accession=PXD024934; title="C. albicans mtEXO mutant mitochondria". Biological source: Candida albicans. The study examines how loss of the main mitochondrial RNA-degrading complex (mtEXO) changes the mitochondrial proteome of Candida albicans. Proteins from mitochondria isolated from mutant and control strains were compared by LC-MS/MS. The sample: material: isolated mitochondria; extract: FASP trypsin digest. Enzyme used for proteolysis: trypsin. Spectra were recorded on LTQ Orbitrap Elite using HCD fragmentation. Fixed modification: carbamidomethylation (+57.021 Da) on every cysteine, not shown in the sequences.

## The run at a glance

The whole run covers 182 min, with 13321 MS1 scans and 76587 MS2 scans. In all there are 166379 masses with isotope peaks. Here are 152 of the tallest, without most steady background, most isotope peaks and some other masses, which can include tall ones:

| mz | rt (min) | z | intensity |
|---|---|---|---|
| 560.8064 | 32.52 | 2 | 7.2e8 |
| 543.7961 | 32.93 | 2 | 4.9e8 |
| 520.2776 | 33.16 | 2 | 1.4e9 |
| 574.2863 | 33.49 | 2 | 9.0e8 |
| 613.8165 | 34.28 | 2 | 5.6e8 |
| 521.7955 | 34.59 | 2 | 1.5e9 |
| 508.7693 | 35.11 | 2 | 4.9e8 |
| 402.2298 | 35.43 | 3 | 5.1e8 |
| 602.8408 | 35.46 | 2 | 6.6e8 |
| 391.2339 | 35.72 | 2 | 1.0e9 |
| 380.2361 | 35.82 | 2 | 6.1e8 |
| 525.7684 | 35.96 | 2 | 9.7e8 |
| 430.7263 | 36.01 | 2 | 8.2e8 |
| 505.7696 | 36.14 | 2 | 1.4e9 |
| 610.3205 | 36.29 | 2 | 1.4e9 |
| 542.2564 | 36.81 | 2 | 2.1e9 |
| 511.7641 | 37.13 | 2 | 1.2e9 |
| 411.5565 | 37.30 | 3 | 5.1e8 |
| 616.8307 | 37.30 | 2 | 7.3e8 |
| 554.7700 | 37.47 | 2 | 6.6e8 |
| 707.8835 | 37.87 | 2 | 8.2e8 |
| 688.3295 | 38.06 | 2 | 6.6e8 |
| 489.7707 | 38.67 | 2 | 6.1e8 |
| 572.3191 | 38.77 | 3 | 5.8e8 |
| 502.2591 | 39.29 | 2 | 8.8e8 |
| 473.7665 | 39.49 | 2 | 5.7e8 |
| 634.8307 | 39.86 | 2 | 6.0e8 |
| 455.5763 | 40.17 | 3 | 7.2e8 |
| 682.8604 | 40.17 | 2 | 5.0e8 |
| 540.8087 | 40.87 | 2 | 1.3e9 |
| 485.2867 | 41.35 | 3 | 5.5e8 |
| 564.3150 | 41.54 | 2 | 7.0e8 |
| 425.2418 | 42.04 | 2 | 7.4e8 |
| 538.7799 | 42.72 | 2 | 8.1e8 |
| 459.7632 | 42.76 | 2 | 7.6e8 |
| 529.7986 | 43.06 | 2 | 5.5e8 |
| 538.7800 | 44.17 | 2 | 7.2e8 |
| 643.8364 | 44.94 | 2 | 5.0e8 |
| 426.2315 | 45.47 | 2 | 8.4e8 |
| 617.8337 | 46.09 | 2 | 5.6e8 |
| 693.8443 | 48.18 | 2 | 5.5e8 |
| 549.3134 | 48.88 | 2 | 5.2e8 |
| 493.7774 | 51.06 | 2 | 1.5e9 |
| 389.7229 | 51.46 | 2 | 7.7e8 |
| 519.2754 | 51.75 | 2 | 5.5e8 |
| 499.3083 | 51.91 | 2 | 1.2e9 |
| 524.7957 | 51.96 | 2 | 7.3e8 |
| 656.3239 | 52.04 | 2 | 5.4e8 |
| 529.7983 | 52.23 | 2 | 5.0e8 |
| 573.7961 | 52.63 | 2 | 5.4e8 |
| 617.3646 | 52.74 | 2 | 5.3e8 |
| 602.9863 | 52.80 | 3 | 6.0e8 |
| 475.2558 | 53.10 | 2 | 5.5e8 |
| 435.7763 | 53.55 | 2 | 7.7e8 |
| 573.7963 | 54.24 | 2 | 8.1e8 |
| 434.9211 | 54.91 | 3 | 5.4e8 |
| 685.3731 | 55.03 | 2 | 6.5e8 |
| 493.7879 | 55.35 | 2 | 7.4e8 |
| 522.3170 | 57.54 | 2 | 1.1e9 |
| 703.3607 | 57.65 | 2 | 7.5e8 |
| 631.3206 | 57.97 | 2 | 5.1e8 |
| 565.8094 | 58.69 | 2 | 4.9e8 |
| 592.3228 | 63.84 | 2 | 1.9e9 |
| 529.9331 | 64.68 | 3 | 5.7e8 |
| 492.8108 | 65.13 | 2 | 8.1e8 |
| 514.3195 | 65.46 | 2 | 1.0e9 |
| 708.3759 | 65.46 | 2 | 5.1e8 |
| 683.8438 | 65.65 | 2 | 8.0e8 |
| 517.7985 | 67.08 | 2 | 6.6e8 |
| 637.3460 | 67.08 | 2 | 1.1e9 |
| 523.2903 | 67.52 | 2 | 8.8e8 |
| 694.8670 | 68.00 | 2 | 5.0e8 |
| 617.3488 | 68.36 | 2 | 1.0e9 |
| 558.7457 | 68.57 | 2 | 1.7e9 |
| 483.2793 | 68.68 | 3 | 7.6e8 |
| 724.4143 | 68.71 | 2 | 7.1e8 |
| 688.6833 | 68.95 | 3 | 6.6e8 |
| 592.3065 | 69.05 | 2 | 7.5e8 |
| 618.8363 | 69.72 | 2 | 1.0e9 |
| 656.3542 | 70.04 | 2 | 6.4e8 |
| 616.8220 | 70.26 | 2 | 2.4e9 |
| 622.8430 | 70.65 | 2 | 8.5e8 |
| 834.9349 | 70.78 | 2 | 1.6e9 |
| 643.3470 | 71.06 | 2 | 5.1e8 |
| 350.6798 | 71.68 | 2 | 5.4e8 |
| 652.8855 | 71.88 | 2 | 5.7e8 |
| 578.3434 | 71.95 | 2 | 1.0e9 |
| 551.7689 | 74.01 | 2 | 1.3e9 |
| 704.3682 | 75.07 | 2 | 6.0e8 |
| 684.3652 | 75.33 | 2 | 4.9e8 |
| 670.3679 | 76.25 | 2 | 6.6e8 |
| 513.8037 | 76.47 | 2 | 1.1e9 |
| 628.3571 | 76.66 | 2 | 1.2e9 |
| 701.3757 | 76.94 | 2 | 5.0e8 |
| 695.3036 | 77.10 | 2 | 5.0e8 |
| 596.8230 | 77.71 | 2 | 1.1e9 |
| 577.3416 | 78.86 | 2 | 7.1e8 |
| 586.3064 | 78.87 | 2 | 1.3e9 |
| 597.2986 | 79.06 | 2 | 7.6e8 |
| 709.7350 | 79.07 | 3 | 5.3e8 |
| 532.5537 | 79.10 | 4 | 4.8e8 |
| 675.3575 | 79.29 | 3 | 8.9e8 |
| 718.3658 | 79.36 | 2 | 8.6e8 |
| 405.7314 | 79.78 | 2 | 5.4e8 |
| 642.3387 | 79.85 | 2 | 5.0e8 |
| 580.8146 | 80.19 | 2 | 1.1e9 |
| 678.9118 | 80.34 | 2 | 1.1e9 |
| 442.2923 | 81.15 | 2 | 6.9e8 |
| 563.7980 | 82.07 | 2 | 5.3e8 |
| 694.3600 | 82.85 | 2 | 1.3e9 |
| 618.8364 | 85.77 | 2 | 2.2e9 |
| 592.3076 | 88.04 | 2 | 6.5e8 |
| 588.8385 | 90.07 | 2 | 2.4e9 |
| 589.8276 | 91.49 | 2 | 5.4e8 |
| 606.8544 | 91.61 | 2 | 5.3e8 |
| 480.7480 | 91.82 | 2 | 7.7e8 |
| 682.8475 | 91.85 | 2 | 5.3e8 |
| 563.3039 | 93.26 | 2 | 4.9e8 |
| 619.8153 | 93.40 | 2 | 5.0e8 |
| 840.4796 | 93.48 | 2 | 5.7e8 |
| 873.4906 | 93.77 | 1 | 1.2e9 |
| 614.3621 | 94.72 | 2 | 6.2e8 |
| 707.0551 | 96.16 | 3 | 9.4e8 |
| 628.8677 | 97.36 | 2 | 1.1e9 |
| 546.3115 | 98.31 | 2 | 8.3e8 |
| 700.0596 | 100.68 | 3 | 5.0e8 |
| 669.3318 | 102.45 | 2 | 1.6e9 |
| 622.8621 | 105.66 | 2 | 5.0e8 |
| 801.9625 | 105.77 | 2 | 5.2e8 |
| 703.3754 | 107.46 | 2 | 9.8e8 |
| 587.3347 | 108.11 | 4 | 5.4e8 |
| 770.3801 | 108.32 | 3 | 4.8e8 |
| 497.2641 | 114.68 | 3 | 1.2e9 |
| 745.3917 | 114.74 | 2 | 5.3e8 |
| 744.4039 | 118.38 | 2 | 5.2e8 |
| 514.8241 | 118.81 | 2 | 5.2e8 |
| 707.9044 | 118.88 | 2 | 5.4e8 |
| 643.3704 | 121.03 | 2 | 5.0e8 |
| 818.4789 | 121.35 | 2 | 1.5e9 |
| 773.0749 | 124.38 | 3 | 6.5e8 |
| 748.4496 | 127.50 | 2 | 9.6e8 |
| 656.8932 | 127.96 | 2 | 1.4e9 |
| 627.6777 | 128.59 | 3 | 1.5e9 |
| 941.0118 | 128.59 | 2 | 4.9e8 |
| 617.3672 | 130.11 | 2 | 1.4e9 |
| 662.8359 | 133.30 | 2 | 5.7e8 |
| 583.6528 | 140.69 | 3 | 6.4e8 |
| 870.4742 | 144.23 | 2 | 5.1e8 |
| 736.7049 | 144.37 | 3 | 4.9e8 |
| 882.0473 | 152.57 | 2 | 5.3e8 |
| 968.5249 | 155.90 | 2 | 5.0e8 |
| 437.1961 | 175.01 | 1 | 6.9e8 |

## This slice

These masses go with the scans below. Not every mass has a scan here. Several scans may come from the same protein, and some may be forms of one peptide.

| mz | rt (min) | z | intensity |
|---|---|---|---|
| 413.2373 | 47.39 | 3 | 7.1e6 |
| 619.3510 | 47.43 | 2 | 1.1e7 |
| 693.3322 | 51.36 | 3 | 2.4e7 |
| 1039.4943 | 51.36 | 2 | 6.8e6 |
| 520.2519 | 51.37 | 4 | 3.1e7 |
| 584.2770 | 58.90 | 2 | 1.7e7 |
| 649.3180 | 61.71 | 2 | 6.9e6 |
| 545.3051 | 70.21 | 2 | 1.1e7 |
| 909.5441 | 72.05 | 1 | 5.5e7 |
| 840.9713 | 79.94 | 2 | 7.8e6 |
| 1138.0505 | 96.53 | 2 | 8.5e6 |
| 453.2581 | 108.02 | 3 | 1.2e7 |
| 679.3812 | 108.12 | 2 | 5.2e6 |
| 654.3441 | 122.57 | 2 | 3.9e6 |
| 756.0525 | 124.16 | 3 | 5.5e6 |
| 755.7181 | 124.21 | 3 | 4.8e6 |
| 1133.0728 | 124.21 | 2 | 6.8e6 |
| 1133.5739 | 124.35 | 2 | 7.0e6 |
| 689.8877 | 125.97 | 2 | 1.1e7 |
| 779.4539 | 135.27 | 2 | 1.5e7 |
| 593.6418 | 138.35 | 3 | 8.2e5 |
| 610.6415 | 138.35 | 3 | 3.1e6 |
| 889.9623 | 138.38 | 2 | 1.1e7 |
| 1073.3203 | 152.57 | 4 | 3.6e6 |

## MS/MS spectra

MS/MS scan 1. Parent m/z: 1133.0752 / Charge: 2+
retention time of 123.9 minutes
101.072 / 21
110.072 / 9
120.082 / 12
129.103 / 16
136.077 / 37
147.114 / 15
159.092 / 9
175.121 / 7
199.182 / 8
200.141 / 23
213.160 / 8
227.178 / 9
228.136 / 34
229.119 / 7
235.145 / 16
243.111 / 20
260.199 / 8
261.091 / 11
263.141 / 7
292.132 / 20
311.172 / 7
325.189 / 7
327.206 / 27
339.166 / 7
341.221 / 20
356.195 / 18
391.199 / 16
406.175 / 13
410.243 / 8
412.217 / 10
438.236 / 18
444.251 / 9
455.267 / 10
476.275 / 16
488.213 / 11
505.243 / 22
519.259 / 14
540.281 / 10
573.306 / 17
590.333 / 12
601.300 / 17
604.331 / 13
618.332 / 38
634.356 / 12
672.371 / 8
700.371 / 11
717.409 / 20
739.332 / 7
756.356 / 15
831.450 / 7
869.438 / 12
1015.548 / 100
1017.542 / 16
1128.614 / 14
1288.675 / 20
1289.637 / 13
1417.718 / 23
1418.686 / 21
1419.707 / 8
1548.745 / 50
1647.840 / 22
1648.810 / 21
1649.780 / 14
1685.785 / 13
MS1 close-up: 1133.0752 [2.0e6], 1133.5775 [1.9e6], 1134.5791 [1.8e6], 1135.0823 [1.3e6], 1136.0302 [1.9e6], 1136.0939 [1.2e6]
Candidate sequences:
1. VYQNLVMECLPSNLQSEIK	0.99
Identified fragments: 101.072 -> Q immonium; 129.103 -> y(1)-18; 136.077 -> Y immonium; 147.114 -> y(1); 200.141 -> NL-28 internal; 213.160 -> LV internal; 228.136 -> NL internal; 235.145 -> a(2); 243.111 -> QN internal; 260.199 -> y(2); 261.091 -> ME internal; 263.141 -> b(2); 292.132 -> YQ internal; 327.206 -> NLV internal; 356.195 -> QNL internal; 391.199 -> b(3); 406.175 -> YQN internal; 455.267 -> QNLV internal; 476.275 -> y(4); 488.213 -> b(4)-17; 505.243 -> b(4); 519.259 -> YQNL internal; 540.281 -> PSNLQ internal; 590.333 -> a(5); 601.300 -> b(5)-17; 604.331 -> y(5); 618.332 -> b(5); 700.371 -> b(6)-17; 717.409 -> y(6); 831.450 -> y(7); 1015.548 -> y(9); 1128.614 -> y(10); 1288.675 -> y(11); 1417.718 -> y(12); 1548.745 -> b(13); 1647.840 -> y(14)

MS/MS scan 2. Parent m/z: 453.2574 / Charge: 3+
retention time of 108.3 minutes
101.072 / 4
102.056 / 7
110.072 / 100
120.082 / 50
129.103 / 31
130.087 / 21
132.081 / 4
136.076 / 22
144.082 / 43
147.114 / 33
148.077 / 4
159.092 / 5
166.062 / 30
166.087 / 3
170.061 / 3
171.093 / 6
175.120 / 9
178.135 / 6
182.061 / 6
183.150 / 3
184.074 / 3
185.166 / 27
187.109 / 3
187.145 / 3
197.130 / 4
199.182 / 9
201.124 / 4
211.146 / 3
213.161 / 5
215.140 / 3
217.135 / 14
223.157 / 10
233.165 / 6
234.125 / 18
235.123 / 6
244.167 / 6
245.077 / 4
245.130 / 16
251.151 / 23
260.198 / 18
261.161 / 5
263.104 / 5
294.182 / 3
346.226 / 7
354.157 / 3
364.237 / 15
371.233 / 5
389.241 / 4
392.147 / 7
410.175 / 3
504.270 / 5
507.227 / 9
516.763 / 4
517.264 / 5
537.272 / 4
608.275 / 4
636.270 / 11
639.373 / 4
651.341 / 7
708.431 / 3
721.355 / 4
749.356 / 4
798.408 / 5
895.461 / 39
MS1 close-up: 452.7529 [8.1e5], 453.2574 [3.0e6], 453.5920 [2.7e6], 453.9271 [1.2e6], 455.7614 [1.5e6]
Candidate sequences:
1. VLIHPFFDELK	0.99
Identified fragments: 102.056 -> E immonium; 110.072 -> H immonium; 120.082 -> F immonium; 129.103 -> y(1)-18; 130.087 -> y(1)-17; 147.114 -> y(1); 185.166 -> a(2); 213.161 -> b(2); 217.135 -> PF-28 internal; 223.157 -> IH-28 internal; 245.077 -> DE internal; 245.130 -> PF internal; 251.151 -> IH internal; 260.198 -> y(2); 263.104 -> FD internal; 364.237 -> LIH internal; 371.233 -> y(3)-18; 389.241 -> y(3); 392.147 -> FDE internal; 410.175 -> FFD internal; 504.270 -> y(4); 507.227 -> PFFD internal; 516.763 -> y(8)(2+); 517.264 -> y(8)(2+) iso1; 636.270 -> PFFDE internal; 651.341 -> y(5); 749.356 -> PFFDEL internal; 798.408 -> y(6); 895.461 -> y(7)

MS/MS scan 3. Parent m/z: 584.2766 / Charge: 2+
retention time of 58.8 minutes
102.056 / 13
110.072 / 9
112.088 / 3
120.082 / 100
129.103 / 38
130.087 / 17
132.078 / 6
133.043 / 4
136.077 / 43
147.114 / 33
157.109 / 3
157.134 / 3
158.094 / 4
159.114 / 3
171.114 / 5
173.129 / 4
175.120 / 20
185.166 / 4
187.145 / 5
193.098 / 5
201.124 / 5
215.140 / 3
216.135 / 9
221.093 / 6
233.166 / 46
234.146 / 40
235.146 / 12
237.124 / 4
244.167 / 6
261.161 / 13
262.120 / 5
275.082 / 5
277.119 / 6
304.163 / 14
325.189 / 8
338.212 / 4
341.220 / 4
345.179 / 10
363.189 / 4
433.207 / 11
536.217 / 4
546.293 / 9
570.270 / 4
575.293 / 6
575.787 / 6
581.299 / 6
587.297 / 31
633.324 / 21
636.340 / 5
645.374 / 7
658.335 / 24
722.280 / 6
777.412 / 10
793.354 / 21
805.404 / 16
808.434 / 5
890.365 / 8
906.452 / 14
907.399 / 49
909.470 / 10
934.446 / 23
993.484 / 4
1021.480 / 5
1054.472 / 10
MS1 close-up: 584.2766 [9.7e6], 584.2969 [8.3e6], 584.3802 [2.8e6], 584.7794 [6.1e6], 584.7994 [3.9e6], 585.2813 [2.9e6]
Candidate sequences:
1. LFNCSIEER	0.90
Identified fragments: 102.056 -> E immonium; 112.088 -> R-17 immonium; 120.082 -> F immonium; 133.043 -> C(cam) immonium; 157.109 -> y(1)-18; 158.094 -> y(1)-17; 175.120 -> y(1); 233.166 -> a(2); 261.161 -> b(2); 304.163 -> y(2); 433.207 -> y(3); 546.293 -> y(4); 633.324 -> y(5); 793.354 -> y(6); 890.365 -> y(7)-17; 907.399 -> y(7); 1054.472 -> y(8)
Another precursor seems to contribute: RAPFDAFESK, charge 2, m/z 584.30; its peaks: 147.114 -> y(1); 234.146 -> y(2); 363.189 -> y(3); 581.299 -> y(5); 587.297 -> b(5); 658.335 -> b(6); 805.404 -> b(7); 934.446 -> b(8); 1021.480 -> b(9)

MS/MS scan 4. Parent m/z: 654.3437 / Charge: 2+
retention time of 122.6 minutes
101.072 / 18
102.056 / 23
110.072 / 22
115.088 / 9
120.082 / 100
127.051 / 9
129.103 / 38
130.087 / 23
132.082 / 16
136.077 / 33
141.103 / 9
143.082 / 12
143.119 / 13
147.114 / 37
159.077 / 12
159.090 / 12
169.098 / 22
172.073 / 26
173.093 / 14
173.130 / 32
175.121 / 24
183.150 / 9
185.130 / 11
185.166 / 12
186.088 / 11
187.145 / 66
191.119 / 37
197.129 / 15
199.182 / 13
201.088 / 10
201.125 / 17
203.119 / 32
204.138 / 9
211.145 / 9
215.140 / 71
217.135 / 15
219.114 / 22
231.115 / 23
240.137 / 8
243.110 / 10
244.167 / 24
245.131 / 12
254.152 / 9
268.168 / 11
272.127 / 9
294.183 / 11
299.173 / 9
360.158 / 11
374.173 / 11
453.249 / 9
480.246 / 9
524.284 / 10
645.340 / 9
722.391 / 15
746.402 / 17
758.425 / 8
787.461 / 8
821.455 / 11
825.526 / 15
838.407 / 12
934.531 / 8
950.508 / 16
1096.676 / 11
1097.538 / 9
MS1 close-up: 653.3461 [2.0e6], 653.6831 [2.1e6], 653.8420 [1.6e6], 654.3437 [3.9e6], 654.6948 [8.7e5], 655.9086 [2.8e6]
Candidate sequences:
1. AFETLIDEIEK	0.90
Identified fragments: 102.056 -> E immonium; 120.082 -> F immonium; 129.103 -> y(1)-18; 130.087 -> y(1)-17; 147.114 -> y(1); 191.119 -> a(2); 219.114 -> b(2); 645.340 -> precursor-18(2+); 746.402 -> y(6)

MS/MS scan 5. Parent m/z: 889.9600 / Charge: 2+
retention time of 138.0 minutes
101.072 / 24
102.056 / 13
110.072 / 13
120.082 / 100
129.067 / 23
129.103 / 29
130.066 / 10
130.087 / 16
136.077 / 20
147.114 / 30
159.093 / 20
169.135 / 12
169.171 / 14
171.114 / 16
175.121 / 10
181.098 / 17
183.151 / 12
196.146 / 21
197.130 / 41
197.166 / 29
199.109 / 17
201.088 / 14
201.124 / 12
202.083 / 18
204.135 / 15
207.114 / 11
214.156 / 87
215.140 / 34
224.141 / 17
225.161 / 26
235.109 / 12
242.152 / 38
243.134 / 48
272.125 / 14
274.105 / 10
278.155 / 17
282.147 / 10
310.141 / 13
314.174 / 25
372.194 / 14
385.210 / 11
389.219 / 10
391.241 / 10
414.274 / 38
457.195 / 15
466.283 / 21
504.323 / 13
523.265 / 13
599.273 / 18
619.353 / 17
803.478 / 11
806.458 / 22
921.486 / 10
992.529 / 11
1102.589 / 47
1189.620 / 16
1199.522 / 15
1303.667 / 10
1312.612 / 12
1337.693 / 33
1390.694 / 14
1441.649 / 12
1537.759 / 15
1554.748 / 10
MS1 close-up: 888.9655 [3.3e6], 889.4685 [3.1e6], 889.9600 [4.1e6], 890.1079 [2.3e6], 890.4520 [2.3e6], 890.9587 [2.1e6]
Candidate sequences:
1. QIFSNSPSDAIDLLMK	0.99
Identified fragments: 101.072 -> a(1); 120.082 -> F immonium; 129.103 -> y(1)-18; 130.087 -> y(1)-17; 147.114 -> y(1); 214.156 -> a(2); 224.141 -> b(2)-18; 242.152 -> b(2); 272.125 -> SPS internal; 274.105 -> SDA internal; 278.155 -> y(2); 372.194 -> b(3)-17; 389.219 -> b(3); 391.241 -> y(3); 504.323 -> y(4); 599.273 -> PSDAID internal; 619.353 -> y(5); 803.478 -> y(7); 1102.589 -> y(10); 1189.620 -> y(11); 1303.667 -> y(12); 1390.694 -> y(13); 1537.759 -> y(14)

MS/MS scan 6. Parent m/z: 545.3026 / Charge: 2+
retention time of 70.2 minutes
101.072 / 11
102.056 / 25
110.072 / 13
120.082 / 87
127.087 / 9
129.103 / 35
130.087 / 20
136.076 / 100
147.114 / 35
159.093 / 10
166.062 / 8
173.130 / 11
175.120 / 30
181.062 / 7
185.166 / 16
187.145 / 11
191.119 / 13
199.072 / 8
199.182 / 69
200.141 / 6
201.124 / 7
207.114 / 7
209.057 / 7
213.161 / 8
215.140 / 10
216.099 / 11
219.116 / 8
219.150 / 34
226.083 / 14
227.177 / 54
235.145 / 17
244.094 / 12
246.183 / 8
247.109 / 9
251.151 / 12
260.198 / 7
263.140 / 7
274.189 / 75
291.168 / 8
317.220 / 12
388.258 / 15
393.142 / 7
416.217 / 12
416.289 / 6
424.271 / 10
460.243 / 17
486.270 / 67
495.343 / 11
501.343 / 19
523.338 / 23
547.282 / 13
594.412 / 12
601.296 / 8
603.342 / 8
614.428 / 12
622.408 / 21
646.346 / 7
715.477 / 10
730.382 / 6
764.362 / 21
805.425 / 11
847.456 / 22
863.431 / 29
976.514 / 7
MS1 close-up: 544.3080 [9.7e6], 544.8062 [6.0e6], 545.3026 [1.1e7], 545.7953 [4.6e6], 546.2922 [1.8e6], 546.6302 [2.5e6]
Candidate sequences:
1. ILVYDPDVR	0.99
Identified fragments: 136.076 -> Y immonium; 175.120 -> y(1); 199.182 -> a(2); 227.177 -> b(2); 274.189 -> y(2); 486.270 -> y(4); 601.296 -> y(5); 764.362 -> y(6); 863.431 -> y(7); 976.514 -> y(8)

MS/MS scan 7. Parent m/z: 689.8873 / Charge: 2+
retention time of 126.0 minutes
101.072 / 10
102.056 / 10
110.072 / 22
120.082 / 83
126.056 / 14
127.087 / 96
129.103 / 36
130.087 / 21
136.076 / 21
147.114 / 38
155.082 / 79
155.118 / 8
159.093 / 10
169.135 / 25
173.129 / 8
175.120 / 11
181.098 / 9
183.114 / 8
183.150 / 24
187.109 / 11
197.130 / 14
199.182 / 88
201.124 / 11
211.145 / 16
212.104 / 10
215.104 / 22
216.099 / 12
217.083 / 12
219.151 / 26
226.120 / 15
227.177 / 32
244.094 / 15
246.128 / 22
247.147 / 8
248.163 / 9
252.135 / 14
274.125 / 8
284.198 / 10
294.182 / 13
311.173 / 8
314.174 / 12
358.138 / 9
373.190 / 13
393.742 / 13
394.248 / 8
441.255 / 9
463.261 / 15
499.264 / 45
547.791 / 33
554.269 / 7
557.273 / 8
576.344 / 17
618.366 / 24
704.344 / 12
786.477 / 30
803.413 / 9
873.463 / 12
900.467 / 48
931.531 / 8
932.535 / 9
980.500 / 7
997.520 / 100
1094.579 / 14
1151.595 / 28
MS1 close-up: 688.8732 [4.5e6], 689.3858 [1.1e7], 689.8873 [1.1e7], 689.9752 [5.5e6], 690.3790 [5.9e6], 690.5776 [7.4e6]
Candidate sequences:
1. LLGPPPNTFFFK as its M+1 isotope	0.99
Identified fragments: 120.082 -> F immonium; 127.087 -> GP-28 internal; 129.103 -> y(1)-18; 130.087 -> y(1)-17; 147.114 -> y(1); 155.082 -> GP internal; 199.182 -> a(2); 212.104 -> PN internal; 216.099 -> NT internal; 227.177 -> b(2); 252.135 -> GPP internal; 284.198 -> b(3); 294.182 -> y(2); 441.255 -> y(3); 499.264 -> y(8)(2+); 547.791 -> y(9)(2+); 557.273 -> PPNTF internal; 704.344 -> PPNTFF internal; 803.413 -> y(6); 900.467 -> y(7); 980.500 -> y(8)-17; 997.520 -> y(8); 1094.579 -> y(9); 1151.595 -> y(10)

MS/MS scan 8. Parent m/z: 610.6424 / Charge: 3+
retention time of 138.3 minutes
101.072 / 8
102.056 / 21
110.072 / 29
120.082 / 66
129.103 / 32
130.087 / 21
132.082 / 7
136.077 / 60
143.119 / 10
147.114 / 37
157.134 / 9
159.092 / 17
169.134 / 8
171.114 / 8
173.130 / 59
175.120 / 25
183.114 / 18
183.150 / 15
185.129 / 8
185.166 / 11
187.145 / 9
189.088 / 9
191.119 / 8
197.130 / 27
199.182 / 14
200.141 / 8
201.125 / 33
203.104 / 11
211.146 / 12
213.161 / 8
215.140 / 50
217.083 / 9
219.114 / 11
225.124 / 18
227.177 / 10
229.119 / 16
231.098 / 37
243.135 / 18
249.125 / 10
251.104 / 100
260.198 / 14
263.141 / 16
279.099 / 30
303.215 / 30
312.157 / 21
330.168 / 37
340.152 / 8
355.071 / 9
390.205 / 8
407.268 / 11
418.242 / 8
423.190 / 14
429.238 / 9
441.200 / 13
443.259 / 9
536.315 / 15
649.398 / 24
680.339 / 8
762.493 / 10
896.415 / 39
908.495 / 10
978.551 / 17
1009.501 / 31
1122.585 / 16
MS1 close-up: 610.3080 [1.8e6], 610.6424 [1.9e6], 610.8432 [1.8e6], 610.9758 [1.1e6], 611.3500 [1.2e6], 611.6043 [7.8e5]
Candidate sequences:
1. DYVTEVIISEFDDKR as its M+1 isotope	0.99
Identified fragments: 102.056 -> E immonium; 120.082 -> F immonium; 136.077 -> Y immonium; 175.120 -> y(1); 251.104 -> a(2); 279.099 -> b(2); 303.215 -> y(2); 312.157 -> VTE-18 internal; 330.168 -> VTE internal; 418.242 -> y(3); 429.238 -> VTEV internal; 680.339 -> y(5); 896.415 -> y(7); 1009.501 -> y(8); 1122.585 -> y(9)

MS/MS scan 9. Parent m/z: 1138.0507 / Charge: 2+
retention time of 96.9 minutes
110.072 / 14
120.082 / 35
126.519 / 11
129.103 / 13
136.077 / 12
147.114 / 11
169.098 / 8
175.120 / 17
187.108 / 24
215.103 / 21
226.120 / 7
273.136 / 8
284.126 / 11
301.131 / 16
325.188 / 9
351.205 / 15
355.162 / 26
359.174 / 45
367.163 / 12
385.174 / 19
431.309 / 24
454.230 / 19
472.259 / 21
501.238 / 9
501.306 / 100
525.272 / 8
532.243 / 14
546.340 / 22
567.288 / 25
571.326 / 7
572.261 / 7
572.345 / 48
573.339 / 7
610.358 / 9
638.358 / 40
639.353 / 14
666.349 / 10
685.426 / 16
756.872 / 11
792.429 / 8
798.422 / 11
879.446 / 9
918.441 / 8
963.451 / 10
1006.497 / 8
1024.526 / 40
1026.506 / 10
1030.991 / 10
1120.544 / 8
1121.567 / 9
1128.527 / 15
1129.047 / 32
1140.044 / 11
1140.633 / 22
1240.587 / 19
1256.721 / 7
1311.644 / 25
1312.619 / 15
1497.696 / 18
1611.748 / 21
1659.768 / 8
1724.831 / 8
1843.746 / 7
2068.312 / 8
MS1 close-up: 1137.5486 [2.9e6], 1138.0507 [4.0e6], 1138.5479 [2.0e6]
Candidate sequences: no peptide assigned

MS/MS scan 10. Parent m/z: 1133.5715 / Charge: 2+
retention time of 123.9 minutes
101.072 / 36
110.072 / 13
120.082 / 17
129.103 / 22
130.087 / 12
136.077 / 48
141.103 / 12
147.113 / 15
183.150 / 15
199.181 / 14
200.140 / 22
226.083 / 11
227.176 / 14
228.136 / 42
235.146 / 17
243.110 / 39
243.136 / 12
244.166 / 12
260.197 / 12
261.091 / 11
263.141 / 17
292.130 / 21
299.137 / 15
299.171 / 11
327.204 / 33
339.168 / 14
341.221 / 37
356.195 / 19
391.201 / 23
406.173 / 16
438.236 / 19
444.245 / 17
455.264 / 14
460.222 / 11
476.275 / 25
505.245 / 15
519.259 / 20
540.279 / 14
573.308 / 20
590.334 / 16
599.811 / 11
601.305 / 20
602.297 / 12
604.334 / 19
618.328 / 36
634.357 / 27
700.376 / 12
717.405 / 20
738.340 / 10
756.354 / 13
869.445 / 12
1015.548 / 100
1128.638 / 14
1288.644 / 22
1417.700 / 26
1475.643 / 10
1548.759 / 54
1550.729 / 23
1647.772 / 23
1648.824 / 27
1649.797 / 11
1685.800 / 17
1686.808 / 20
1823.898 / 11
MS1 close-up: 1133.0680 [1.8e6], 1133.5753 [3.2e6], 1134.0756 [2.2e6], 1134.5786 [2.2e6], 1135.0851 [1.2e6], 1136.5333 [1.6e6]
Candidate sequences:
1. VYQNLVMECLPSNLQSEIK as its M+1 isotope	0.99
Identified fragments: 101.072 -> Q immonium; 129.103 -> y(1)-18; 130.087 -> y(1)-17; 136.077 -> Y immonium; 147.113 -> y(1); 235.146 -> a(2); 260.197 -> y(2); 263.141 -> b(2); 299.137 -> PSN internal; 327.204 -> NLV internal; 356.195 -> QNL internal; 391.201 -> b(3); 406.173 -> YQN internal; 455.264 -> QNLV internal; 476.275 -> y(4); 505.245 -> b(4); 519.259 -> YQNL internal; 540.279 -> PSNLQ internal; 590.334 -> a(5); 601.305 -> b(5)-17; 604.334 -> y(5); 618.328 -> b(5); 700.376 -> b(6)-17; 717.405 -> b(6); 1015.548 -> y(9); 1128.638 -> y(10); 1417.700 -> y(12); 1548.759 -> y(13)

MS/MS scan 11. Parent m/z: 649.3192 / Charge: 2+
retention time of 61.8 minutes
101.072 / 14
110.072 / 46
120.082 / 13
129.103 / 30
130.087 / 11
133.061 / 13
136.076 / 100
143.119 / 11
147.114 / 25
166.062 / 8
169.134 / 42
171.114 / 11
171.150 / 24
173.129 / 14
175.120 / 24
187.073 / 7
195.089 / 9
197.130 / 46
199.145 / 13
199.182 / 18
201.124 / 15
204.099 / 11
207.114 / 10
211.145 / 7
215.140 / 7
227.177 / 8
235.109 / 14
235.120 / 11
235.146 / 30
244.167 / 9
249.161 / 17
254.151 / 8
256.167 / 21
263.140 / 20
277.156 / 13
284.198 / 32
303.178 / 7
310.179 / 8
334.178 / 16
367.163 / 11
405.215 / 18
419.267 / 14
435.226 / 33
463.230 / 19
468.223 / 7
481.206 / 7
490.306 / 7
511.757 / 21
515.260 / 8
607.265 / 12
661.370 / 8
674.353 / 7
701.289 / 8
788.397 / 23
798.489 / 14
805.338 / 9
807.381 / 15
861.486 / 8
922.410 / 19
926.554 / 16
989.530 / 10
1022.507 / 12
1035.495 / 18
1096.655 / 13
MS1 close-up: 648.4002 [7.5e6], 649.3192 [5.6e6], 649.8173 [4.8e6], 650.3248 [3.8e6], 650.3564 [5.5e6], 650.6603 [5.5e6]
Candidate sequences:
1. VYLDSICSQGR	0.80
Identified fragments: 101.072 -> Q immonium; 136.076 -> Y immonium; 175.120 -> y(1); 235.146 -> a(2); 263.140 -> b(2); 607.265 -> y(5); 807.381 -> y(7); 922.410 -> y(8); 1035.495 -> y(9)

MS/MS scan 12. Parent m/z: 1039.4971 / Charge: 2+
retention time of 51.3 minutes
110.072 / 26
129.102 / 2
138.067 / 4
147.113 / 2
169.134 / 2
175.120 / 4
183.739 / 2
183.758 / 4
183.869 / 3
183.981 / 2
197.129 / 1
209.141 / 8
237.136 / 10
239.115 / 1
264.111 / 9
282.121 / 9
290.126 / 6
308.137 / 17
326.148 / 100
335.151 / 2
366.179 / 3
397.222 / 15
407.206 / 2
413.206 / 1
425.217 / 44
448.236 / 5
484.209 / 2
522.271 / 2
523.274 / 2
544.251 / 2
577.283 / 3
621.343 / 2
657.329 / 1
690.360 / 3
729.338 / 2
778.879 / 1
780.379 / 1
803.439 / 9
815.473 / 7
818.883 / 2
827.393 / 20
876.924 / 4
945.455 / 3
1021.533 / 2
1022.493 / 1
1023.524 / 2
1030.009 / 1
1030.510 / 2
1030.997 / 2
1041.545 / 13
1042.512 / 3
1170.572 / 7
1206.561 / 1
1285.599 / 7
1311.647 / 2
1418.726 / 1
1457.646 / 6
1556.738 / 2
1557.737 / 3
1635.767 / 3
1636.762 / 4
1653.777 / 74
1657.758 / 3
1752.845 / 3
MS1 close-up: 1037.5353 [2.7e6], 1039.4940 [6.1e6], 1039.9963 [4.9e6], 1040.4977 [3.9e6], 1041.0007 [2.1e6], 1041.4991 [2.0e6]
Candidate sequences:
1. STHVPVGDDQSQHLELCR	0.99
Identified fragments: 110.072 -> H immonium; 169.134 -> VP-28 internal; 175.120 -> y(1); 197.129 -> VP internal; 209.141 -> HV-28 internal; 237.136 -> HV internal; 239.115 -> TH internal; 308.137 -> b(3)-18; 326.148 -> b(3); 335.151 -> y(2); 397.222 -> a(4); 407.206 -> b(4)-18; 425.217 -> b(4); 448.236 -> y(3); 484.209 -> PVGDD internal; 522.271 -> b(5); 577.283 -> y(4); 621.343 -> b(6); 690.360 -> y(5); 729.338 -> y(12)(2+); 818.883 -> y(14)-17(2+); 827.393 -> y(14)(2+); 876.924 -> y(15)(2+); 945.455 -> y(16)(2+); 1030.997 -> precursor-17(2+); 1042.512 -> y(8); 1170.572 -> y(9); 1285.599 -> y(10); 1457.646 -> y(12); 1556.738 -> y(13); 1557.737 -> y(13) iso1; 1635.767 -> y(14)-18; 1636.762 -> y(14)-17; 1653.777 -> y(14); 1752.845 -> y(15)

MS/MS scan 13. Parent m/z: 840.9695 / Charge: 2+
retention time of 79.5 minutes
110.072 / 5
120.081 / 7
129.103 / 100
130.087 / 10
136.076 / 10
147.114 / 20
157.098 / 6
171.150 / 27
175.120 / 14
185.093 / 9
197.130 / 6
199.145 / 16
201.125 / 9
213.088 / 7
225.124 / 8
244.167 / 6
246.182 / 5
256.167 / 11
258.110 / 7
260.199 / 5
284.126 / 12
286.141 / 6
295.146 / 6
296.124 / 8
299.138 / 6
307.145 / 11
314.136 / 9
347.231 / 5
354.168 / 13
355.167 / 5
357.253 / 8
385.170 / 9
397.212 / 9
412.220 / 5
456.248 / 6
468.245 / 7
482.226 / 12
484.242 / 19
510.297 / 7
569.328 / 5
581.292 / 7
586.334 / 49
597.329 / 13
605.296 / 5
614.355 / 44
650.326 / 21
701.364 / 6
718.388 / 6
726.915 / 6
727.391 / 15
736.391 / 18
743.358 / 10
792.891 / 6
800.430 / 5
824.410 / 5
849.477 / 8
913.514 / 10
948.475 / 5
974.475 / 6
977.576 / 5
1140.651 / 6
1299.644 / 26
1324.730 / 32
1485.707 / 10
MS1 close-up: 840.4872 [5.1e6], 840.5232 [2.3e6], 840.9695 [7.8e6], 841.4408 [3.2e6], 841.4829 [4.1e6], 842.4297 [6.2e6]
Candidate sequences:
1. DIKPSNILVDPNTVR	0.99
Identified fragments: 175.120 -> y(1); 201.125 -> a(2); 586.334 -> y(5); 701.364 -> y(6); 726.915 -> y(13)(2+); 800.430 -> y(7); 913.514 -> y(8); 1140.651 -> y(10); 1324.730 -> y(12)

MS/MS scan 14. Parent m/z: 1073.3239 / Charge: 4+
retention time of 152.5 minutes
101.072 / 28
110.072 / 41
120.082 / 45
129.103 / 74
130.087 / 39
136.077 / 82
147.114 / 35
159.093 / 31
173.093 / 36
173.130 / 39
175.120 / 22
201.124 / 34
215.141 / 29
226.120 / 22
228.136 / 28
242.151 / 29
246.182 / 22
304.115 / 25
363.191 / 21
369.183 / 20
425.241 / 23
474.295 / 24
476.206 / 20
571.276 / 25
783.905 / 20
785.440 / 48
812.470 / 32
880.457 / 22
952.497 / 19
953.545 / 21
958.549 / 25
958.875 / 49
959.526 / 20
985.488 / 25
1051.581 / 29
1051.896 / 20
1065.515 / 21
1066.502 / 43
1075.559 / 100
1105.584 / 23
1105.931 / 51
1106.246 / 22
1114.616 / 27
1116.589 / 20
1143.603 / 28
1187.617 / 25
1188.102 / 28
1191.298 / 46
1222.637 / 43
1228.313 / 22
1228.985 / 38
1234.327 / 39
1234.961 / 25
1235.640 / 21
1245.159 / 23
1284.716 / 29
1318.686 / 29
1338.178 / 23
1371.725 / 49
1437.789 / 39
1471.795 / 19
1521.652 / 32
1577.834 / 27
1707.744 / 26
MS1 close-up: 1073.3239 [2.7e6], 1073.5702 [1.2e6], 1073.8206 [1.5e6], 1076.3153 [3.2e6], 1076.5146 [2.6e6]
Candidate sequences:
1. ATTDSIQGSIYYDPIERPGVSNLINIVSGISNKPVDEVVK as its M+2 isotope	0.75
2. ATTDSIQGSIYYDPIERPGVSN(deam)LINIVSGISNKPVDEVVK as its M+1 isotope	0.05
3. ATTDSIQGSIYYDPIERPGVSNLIN(deam)IVSGISNKPVDEVVK as its M+1 isotope	0.05
Identified fragments under the best match: 101.072 -> Q immonium; 129.103 -> y(1)-18; 130.087 -> y(1)-17; 136.077 -> Y immonium; 147.114 -> y(1); 173.093 -> b(2); 173.130 -> y(3)(2+); 246.182 -> y(2); 304.115 -> TDS internal; 474.295 -> y(4); 476.206 -> b(5); 571.276 -> b(6)-18; 785.440 -> y(7); 953.545 -> y(18)-18(2+); 958.549 -> y(27)(3+); 958.875 -> y(27)(3+) iso1; 1105.584 -> y(30)(3+); 1114.616 -> y(10); 1191.298 -> y(33)(3+); 1284.716 -> y(12)

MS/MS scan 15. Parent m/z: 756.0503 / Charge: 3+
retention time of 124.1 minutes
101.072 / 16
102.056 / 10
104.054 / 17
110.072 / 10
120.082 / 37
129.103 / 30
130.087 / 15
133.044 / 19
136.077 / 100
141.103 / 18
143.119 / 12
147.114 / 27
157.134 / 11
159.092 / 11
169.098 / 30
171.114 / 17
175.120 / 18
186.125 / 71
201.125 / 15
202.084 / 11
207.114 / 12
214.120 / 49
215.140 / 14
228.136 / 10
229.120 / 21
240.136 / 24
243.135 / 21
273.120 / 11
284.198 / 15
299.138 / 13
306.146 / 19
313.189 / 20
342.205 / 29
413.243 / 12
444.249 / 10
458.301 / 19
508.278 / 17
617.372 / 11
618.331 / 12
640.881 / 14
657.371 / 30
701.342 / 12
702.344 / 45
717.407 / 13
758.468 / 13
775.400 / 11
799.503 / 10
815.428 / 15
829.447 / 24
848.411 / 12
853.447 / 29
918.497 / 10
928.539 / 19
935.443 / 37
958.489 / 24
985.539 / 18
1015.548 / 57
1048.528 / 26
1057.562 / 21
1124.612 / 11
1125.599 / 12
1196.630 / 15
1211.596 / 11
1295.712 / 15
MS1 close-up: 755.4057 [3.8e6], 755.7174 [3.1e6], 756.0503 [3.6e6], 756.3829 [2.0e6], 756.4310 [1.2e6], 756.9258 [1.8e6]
Candidate sequences:
1. VYQNLVMECLPSNLQSEIK as its M+1 isotope	0.80
Identified fragments: 101.072 -> Q immonium; 102.056 -> E immonium; 104.054 -> M immonium; 129.103 -> y(1)-18; 130.087 -> y(1)-17; 133.044 -> C(cam) immonium; 136.077 -> Y immonium; 147.114 -> y(1); 299.138 -> PSN internal; 508.278 -> y(9)(2+); 618.331 -> b(5); 717.407 -> b(6); 918.497 -> y(8); 1015.548 -> y(9)

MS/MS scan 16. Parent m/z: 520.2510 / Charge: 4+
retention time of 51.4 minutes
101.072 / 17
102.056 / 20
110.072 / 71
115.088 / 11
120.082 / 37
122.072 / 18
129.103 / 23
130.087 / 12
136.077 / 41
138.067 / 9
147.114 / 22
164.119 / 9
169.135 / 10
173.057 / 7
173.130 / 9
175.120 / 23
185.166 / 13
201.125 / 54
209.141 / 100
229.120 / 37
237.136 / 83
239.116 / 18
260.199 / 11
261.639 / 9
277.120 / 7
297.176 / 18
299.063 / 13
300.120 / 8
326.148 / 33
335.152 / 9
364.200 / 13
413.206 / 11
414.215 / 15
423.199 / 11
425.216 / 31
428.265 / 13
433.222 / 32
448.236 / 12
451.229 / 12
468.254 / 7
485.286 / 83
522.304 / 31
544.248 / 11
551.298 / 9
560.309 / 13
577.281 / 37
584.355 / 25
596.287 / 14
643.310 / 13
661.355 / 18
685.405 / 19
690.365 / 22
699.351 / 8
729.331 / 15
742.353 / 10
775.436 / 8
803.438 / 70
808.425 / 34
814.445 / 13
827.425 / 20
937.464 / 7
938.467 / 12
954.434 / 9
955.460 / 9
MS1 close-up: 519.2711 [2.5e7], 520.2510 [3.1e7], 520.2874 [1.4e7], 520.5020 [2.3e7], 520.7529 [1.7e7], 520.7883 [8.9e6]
The same neutral mass as scan 12, at another charge and at about the same time. The peaks in common include that scan's b(3), b(4), y(1), y(2), y(3), y(4), y(5) and y(12)(2+).
Candidate sequences:
1. STHVPVGDDQSQHLELCR	0.99
Identified fragments: 101.072 -> Q immonium; 102.056 -> E immonium; 110.072 -> H immonium; 175.120 -> y(1); 261.639 -> b(5)(2+); 326.148 -> b(3); 335.152 -> y(2); 414.215 -> y(6)(2+); 425.216 -> b(4); 448.236 -> y(3); 577.281 -> y(4); 643.310 -> y(10)(2+); 690.365 -> y(5); 729.331 -> y(12)(2+); 742.353 -> b(14)-18(2+); 827.425 -> y(6)
Another precursor seems to contribute: VEFTGENLK, charge 2, m/z 518.77; its peaks: 147.114 -> y(1); 229.120 -> b(2); 260.199 -> y(2); 560.309 -> y(5); 661.355 -> y(6); 808.425 -> y(7); 937.464 -> y(8)

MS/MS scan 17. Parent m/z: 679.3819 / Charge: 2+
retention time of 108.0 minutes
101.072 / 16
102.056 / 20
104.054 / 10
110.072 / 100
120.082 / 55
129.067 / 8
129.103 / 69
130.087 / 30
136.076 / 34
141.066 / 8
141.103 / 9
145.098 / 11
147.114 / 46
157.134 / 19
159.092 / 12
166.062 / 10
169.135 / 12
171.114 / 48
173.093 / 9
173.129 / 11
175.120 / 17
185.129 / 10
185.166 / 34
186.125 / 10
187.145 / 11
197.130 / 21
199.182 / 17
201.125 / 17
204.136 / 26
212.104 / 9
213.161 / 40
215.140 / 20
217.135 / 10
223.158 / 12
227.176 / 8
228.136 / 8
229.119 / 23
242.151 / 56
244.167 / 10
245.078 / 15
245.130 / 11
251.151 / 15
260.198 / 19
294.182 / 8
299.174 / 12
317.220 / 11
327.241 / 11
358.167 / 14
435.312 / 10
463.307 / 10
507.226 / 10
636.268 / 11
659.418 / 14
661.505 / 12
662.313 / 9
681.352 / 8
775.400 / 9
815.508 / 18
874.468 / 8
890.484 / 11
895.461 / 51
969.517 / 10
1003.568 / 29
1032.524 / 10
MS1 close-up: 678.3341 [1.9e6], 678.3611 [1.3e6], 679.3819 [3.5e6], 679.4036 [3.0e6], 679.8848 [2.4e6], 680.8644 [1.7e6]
The same neutral mass as scan 2, at another charge and at about the same time. Shared peaks include that scan's b(2), y(1), y(2) and y(7).
Candidate sequences:
1. VLIHPFFDELK	0.99
Identified fragments: 102.056 -> E immonium; 110.072 -> H immonium; 120.082 -> F immonium; 129.103 -> y(1)-18; 130.087 -> y(1)-17; 147.114 -> y(1); 185.166 -> a(2); 213.161 -> b(2); 260.198 -> y(2); 435.312 -> a(4); 463.307 -> b(4); 507.226 -> PFFD internal; 636.268 -> PFFDE internal; 895.461 -> y(7); 969.517 -> b(8); 1032.524 -> y(8)

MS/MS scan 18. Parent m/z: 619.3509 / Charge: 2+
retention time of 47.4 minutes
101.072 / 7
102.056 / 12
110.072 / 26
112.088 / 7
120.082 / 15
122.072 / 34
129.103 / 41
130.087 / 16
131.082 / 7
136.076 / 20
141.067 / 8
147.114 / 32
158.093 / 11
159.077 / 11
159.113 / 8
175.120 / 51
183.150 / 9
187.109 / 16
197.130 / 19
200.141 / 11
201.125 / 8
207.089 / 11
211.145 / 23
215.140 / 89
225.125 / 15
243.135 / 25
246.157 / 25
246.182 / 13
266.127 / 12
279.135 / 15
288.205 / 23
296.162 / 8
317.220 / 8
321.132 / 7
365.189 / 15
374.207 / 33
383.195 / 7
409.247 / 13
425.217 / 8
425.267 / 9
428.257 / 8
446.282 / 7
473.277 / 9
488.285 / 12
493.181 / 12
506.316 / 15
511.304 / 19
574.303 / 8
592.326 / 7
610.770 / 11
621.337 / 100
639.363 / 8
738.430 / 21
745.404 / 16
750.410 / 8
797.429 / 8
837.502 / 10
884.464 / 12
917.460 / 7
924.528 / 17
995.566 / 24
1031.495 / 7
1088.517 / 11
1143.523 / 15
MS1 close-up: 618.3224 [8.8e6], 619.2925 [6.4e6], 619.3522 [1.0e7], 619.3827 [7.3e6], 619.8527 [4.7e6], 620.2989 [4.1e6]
Candidate sequences:
1. ELASVNLHQVK	0.99
Identified fragments: 101.072 -> Q immonium; 102.056 -> a(1); 110.072 -> H immonium; 129.103 -> y(1)-18; 130.087 -> y(1)-17; 147.114 -> y(1); 215.140 -> a(2); 225.125 -> b(2)-18; 243.135 -> b(2); 246.182 -> y(2); 296.162 -> b(3)-18; 383.195 -> b(4)-18; 511.304 -> y(4); 738.430 -> y(6); 837.502 -> y(7); 924.528 -> y(8); 995.566 -> y(9)

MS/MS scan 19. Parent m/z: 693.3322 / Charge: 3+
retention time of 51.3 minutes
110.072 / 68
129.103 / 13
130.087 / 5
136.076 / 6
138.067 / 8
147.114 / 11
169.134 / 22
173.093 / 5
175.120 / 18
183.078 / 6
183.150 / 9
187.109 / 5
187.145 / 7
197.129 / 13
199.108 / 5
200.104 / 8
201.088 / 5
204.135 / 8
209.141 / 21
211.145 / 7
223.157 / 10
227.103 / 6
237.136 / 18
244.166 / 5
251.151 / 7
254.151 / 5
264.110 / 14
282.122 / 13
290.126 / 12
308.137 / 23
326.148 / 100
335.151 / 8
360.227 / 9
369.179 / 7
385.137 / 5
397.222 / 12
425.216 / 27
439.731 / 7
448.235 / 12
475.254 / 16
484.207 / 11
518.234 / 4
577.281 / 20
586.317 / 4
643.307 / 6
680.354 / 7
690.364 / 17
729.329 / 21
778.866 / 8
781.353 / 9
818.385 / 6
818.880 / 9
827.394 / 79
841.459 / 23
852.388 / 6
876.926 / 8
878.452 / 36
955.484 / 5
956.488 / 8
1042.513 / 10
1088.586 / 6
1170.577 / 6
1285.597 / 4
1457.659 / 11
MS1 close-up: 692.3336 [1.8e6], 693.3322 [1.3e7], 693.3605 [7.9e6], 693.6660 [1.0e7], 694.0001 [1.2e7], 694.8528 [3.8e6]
Same neutral mass as scan 16, in a different charge state and at about the same time. Recurring here: that scan's b(4), y(1), y(2), y(3), y(4), y(5), y(10)(2+) and y(12)(2+).
Candidate sequences:
1. STHVPVGDDQSQHLELCR	0.99
Identified fragments: 110.072 -> H immonium; 169.134 -> VP-28 internal; 175.120 -> y(1); 197.129 -> VP internal; 209.141 -> HV-28 internal; 223.157 -> HL-28 internal; 237.136 -> HV internal; 251.151 -> HL internal; 254.151 -> PVG internal; 308.137 -> b(3)-18; 326.148 -> b(3); 335.151 -> y(2); 369.179 -> PVGD internal; 397.222 -> a(4); 425.216 -> b(4); 448.235 -> y(3); 484.207 -> PVGDD internal; 577.281 -> y(4); 643.307 -> y(10)(2+); 690.364 -> y(5); 729.329 -> y(12)(2+); 778.866 -> y(13)(2+); 818.385 -> y(14)-18(2+); 818.880 -> y(14)-17(2+); 827.394 -> y(14)(2+); 876.926 -> y(15)(2+); 955.484 -> y(7); 1042.513 -> y(8); 1170.577 -> y(9); 1285.597 -> y(10); 1457.659 -> y(12)

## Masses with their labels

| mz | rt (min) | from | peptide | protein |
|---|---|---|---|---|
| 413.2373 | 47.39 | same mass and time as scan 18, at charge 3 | ELASVNLHQVK | MSW1 |
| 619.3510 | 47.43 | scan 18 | ELASVNLHQVK | MSW1 |
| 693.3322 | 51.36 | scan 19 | STHVPVGDDQSQHLELCR | MSW1 |
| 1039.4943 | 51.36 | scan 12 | STHVPVGDDQSQHLELCR | MSW1 |
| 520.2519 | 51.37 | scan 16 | STHVPVGDDQSQHLELCR | MSW1 |
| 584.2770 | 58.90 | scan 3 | LFNCSIEER | Serine/threonine/tyrosine protein kinase (Q59S81) |
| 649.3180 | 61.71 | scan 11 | VYLDSICSQGR (uncertain) | MSW1, if the peptide is right |
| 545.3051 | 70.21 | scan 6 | ILVYDPDVR | Serine/threonine/tyrosine protein kinase (Q59S81) |
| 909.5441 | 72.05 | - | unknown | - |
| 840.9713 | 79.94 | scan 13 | DIKPSNILVDPNTVR | Serine/threonine/tyrosine protein kinase (Q59S81) |
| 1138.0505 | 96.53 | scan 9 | unknown | - |
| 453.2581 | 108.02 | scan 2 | VLIHPFFDELK | Serine/threonine/tyrosine protein kinase (Q59S81) |
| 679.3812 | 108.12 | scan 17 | VLIHPFFDELK | Serine/threonine/tyrosine protein kinase (Q59S81) |
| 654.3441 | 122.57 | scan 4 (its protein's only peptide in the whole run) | AFETLIDEIEK | RHB1 (rests on one peptide) |
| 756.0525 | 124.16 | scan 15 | VYQNLVMECLPSNLQSEIK as its M+1 isotope (uncertain) | Serine/threonine/tyrosine protein kinase (Q59S81), if the peptide is right |
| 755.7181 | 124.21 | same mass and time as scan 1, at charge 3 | VYQNLVMECLPSNLQSEIK | Serine/threonine/tyrosine protein kinase (Q59S81) |
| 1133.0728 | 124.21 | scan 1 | VYQNLVMECLPSNLQSEIK | Serine/threonine/tyrosine protein kinase (Q59S81) |
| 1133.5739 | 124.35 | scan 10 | VYQNLVMECLPSNLQSEIK as its M+1 isotope | Serine/threonine/tyrosine protein kinase (Q59S81) |
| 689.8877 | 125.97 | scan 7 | LLGPPPNTFFFK as its M+1 isotope | Serine/threonine/tyrosine protein kinase (Q59S81) |
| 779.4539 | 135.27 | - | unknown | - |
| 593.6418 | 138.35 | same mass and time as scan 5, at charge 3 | QIFSNSPSDAIDLLMK | Serine/threonine/tyrosine protein kinase (Q59S81) |
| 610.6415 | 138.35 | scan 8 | DYVTEVIISEFDDKR as its M+1 isotope | MSW1 |
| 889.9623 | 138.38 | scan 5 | QIFSNSPSDAIDLLMK | Serine/threonine/tyrosine protein kinase (Q59S81) |
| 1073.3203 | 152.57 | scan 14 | ATTDSIQGSIYYDPIERPGVSNLINIVSGISNKPVDEVVK as its M+2 isotope (uncertain) | MSW1 |

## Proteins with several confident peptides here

- Scans 1, 2, 3, 5, 6, 7, 10, 13 and 17: 7 peptides of Serine/threonine/tyrosine protein kinase (CAALFM_C602190CA, Q59S81). These scans cover residues 144-162, 199-213, 290-301, 315-323, 326-350 and 356-366 of its 406 residues. Scan 15 may belong here too.
- Scans 8, 12, 14, 16, 18 and 19: 4 peptides of Tryptophan--tRNA ligase, mitochondrial (MSW1, Q5AG80). These scans cover residues 209-226, 291-330, 343-357 and 383-393 of its 399 residues. Scan 11 may belong here too.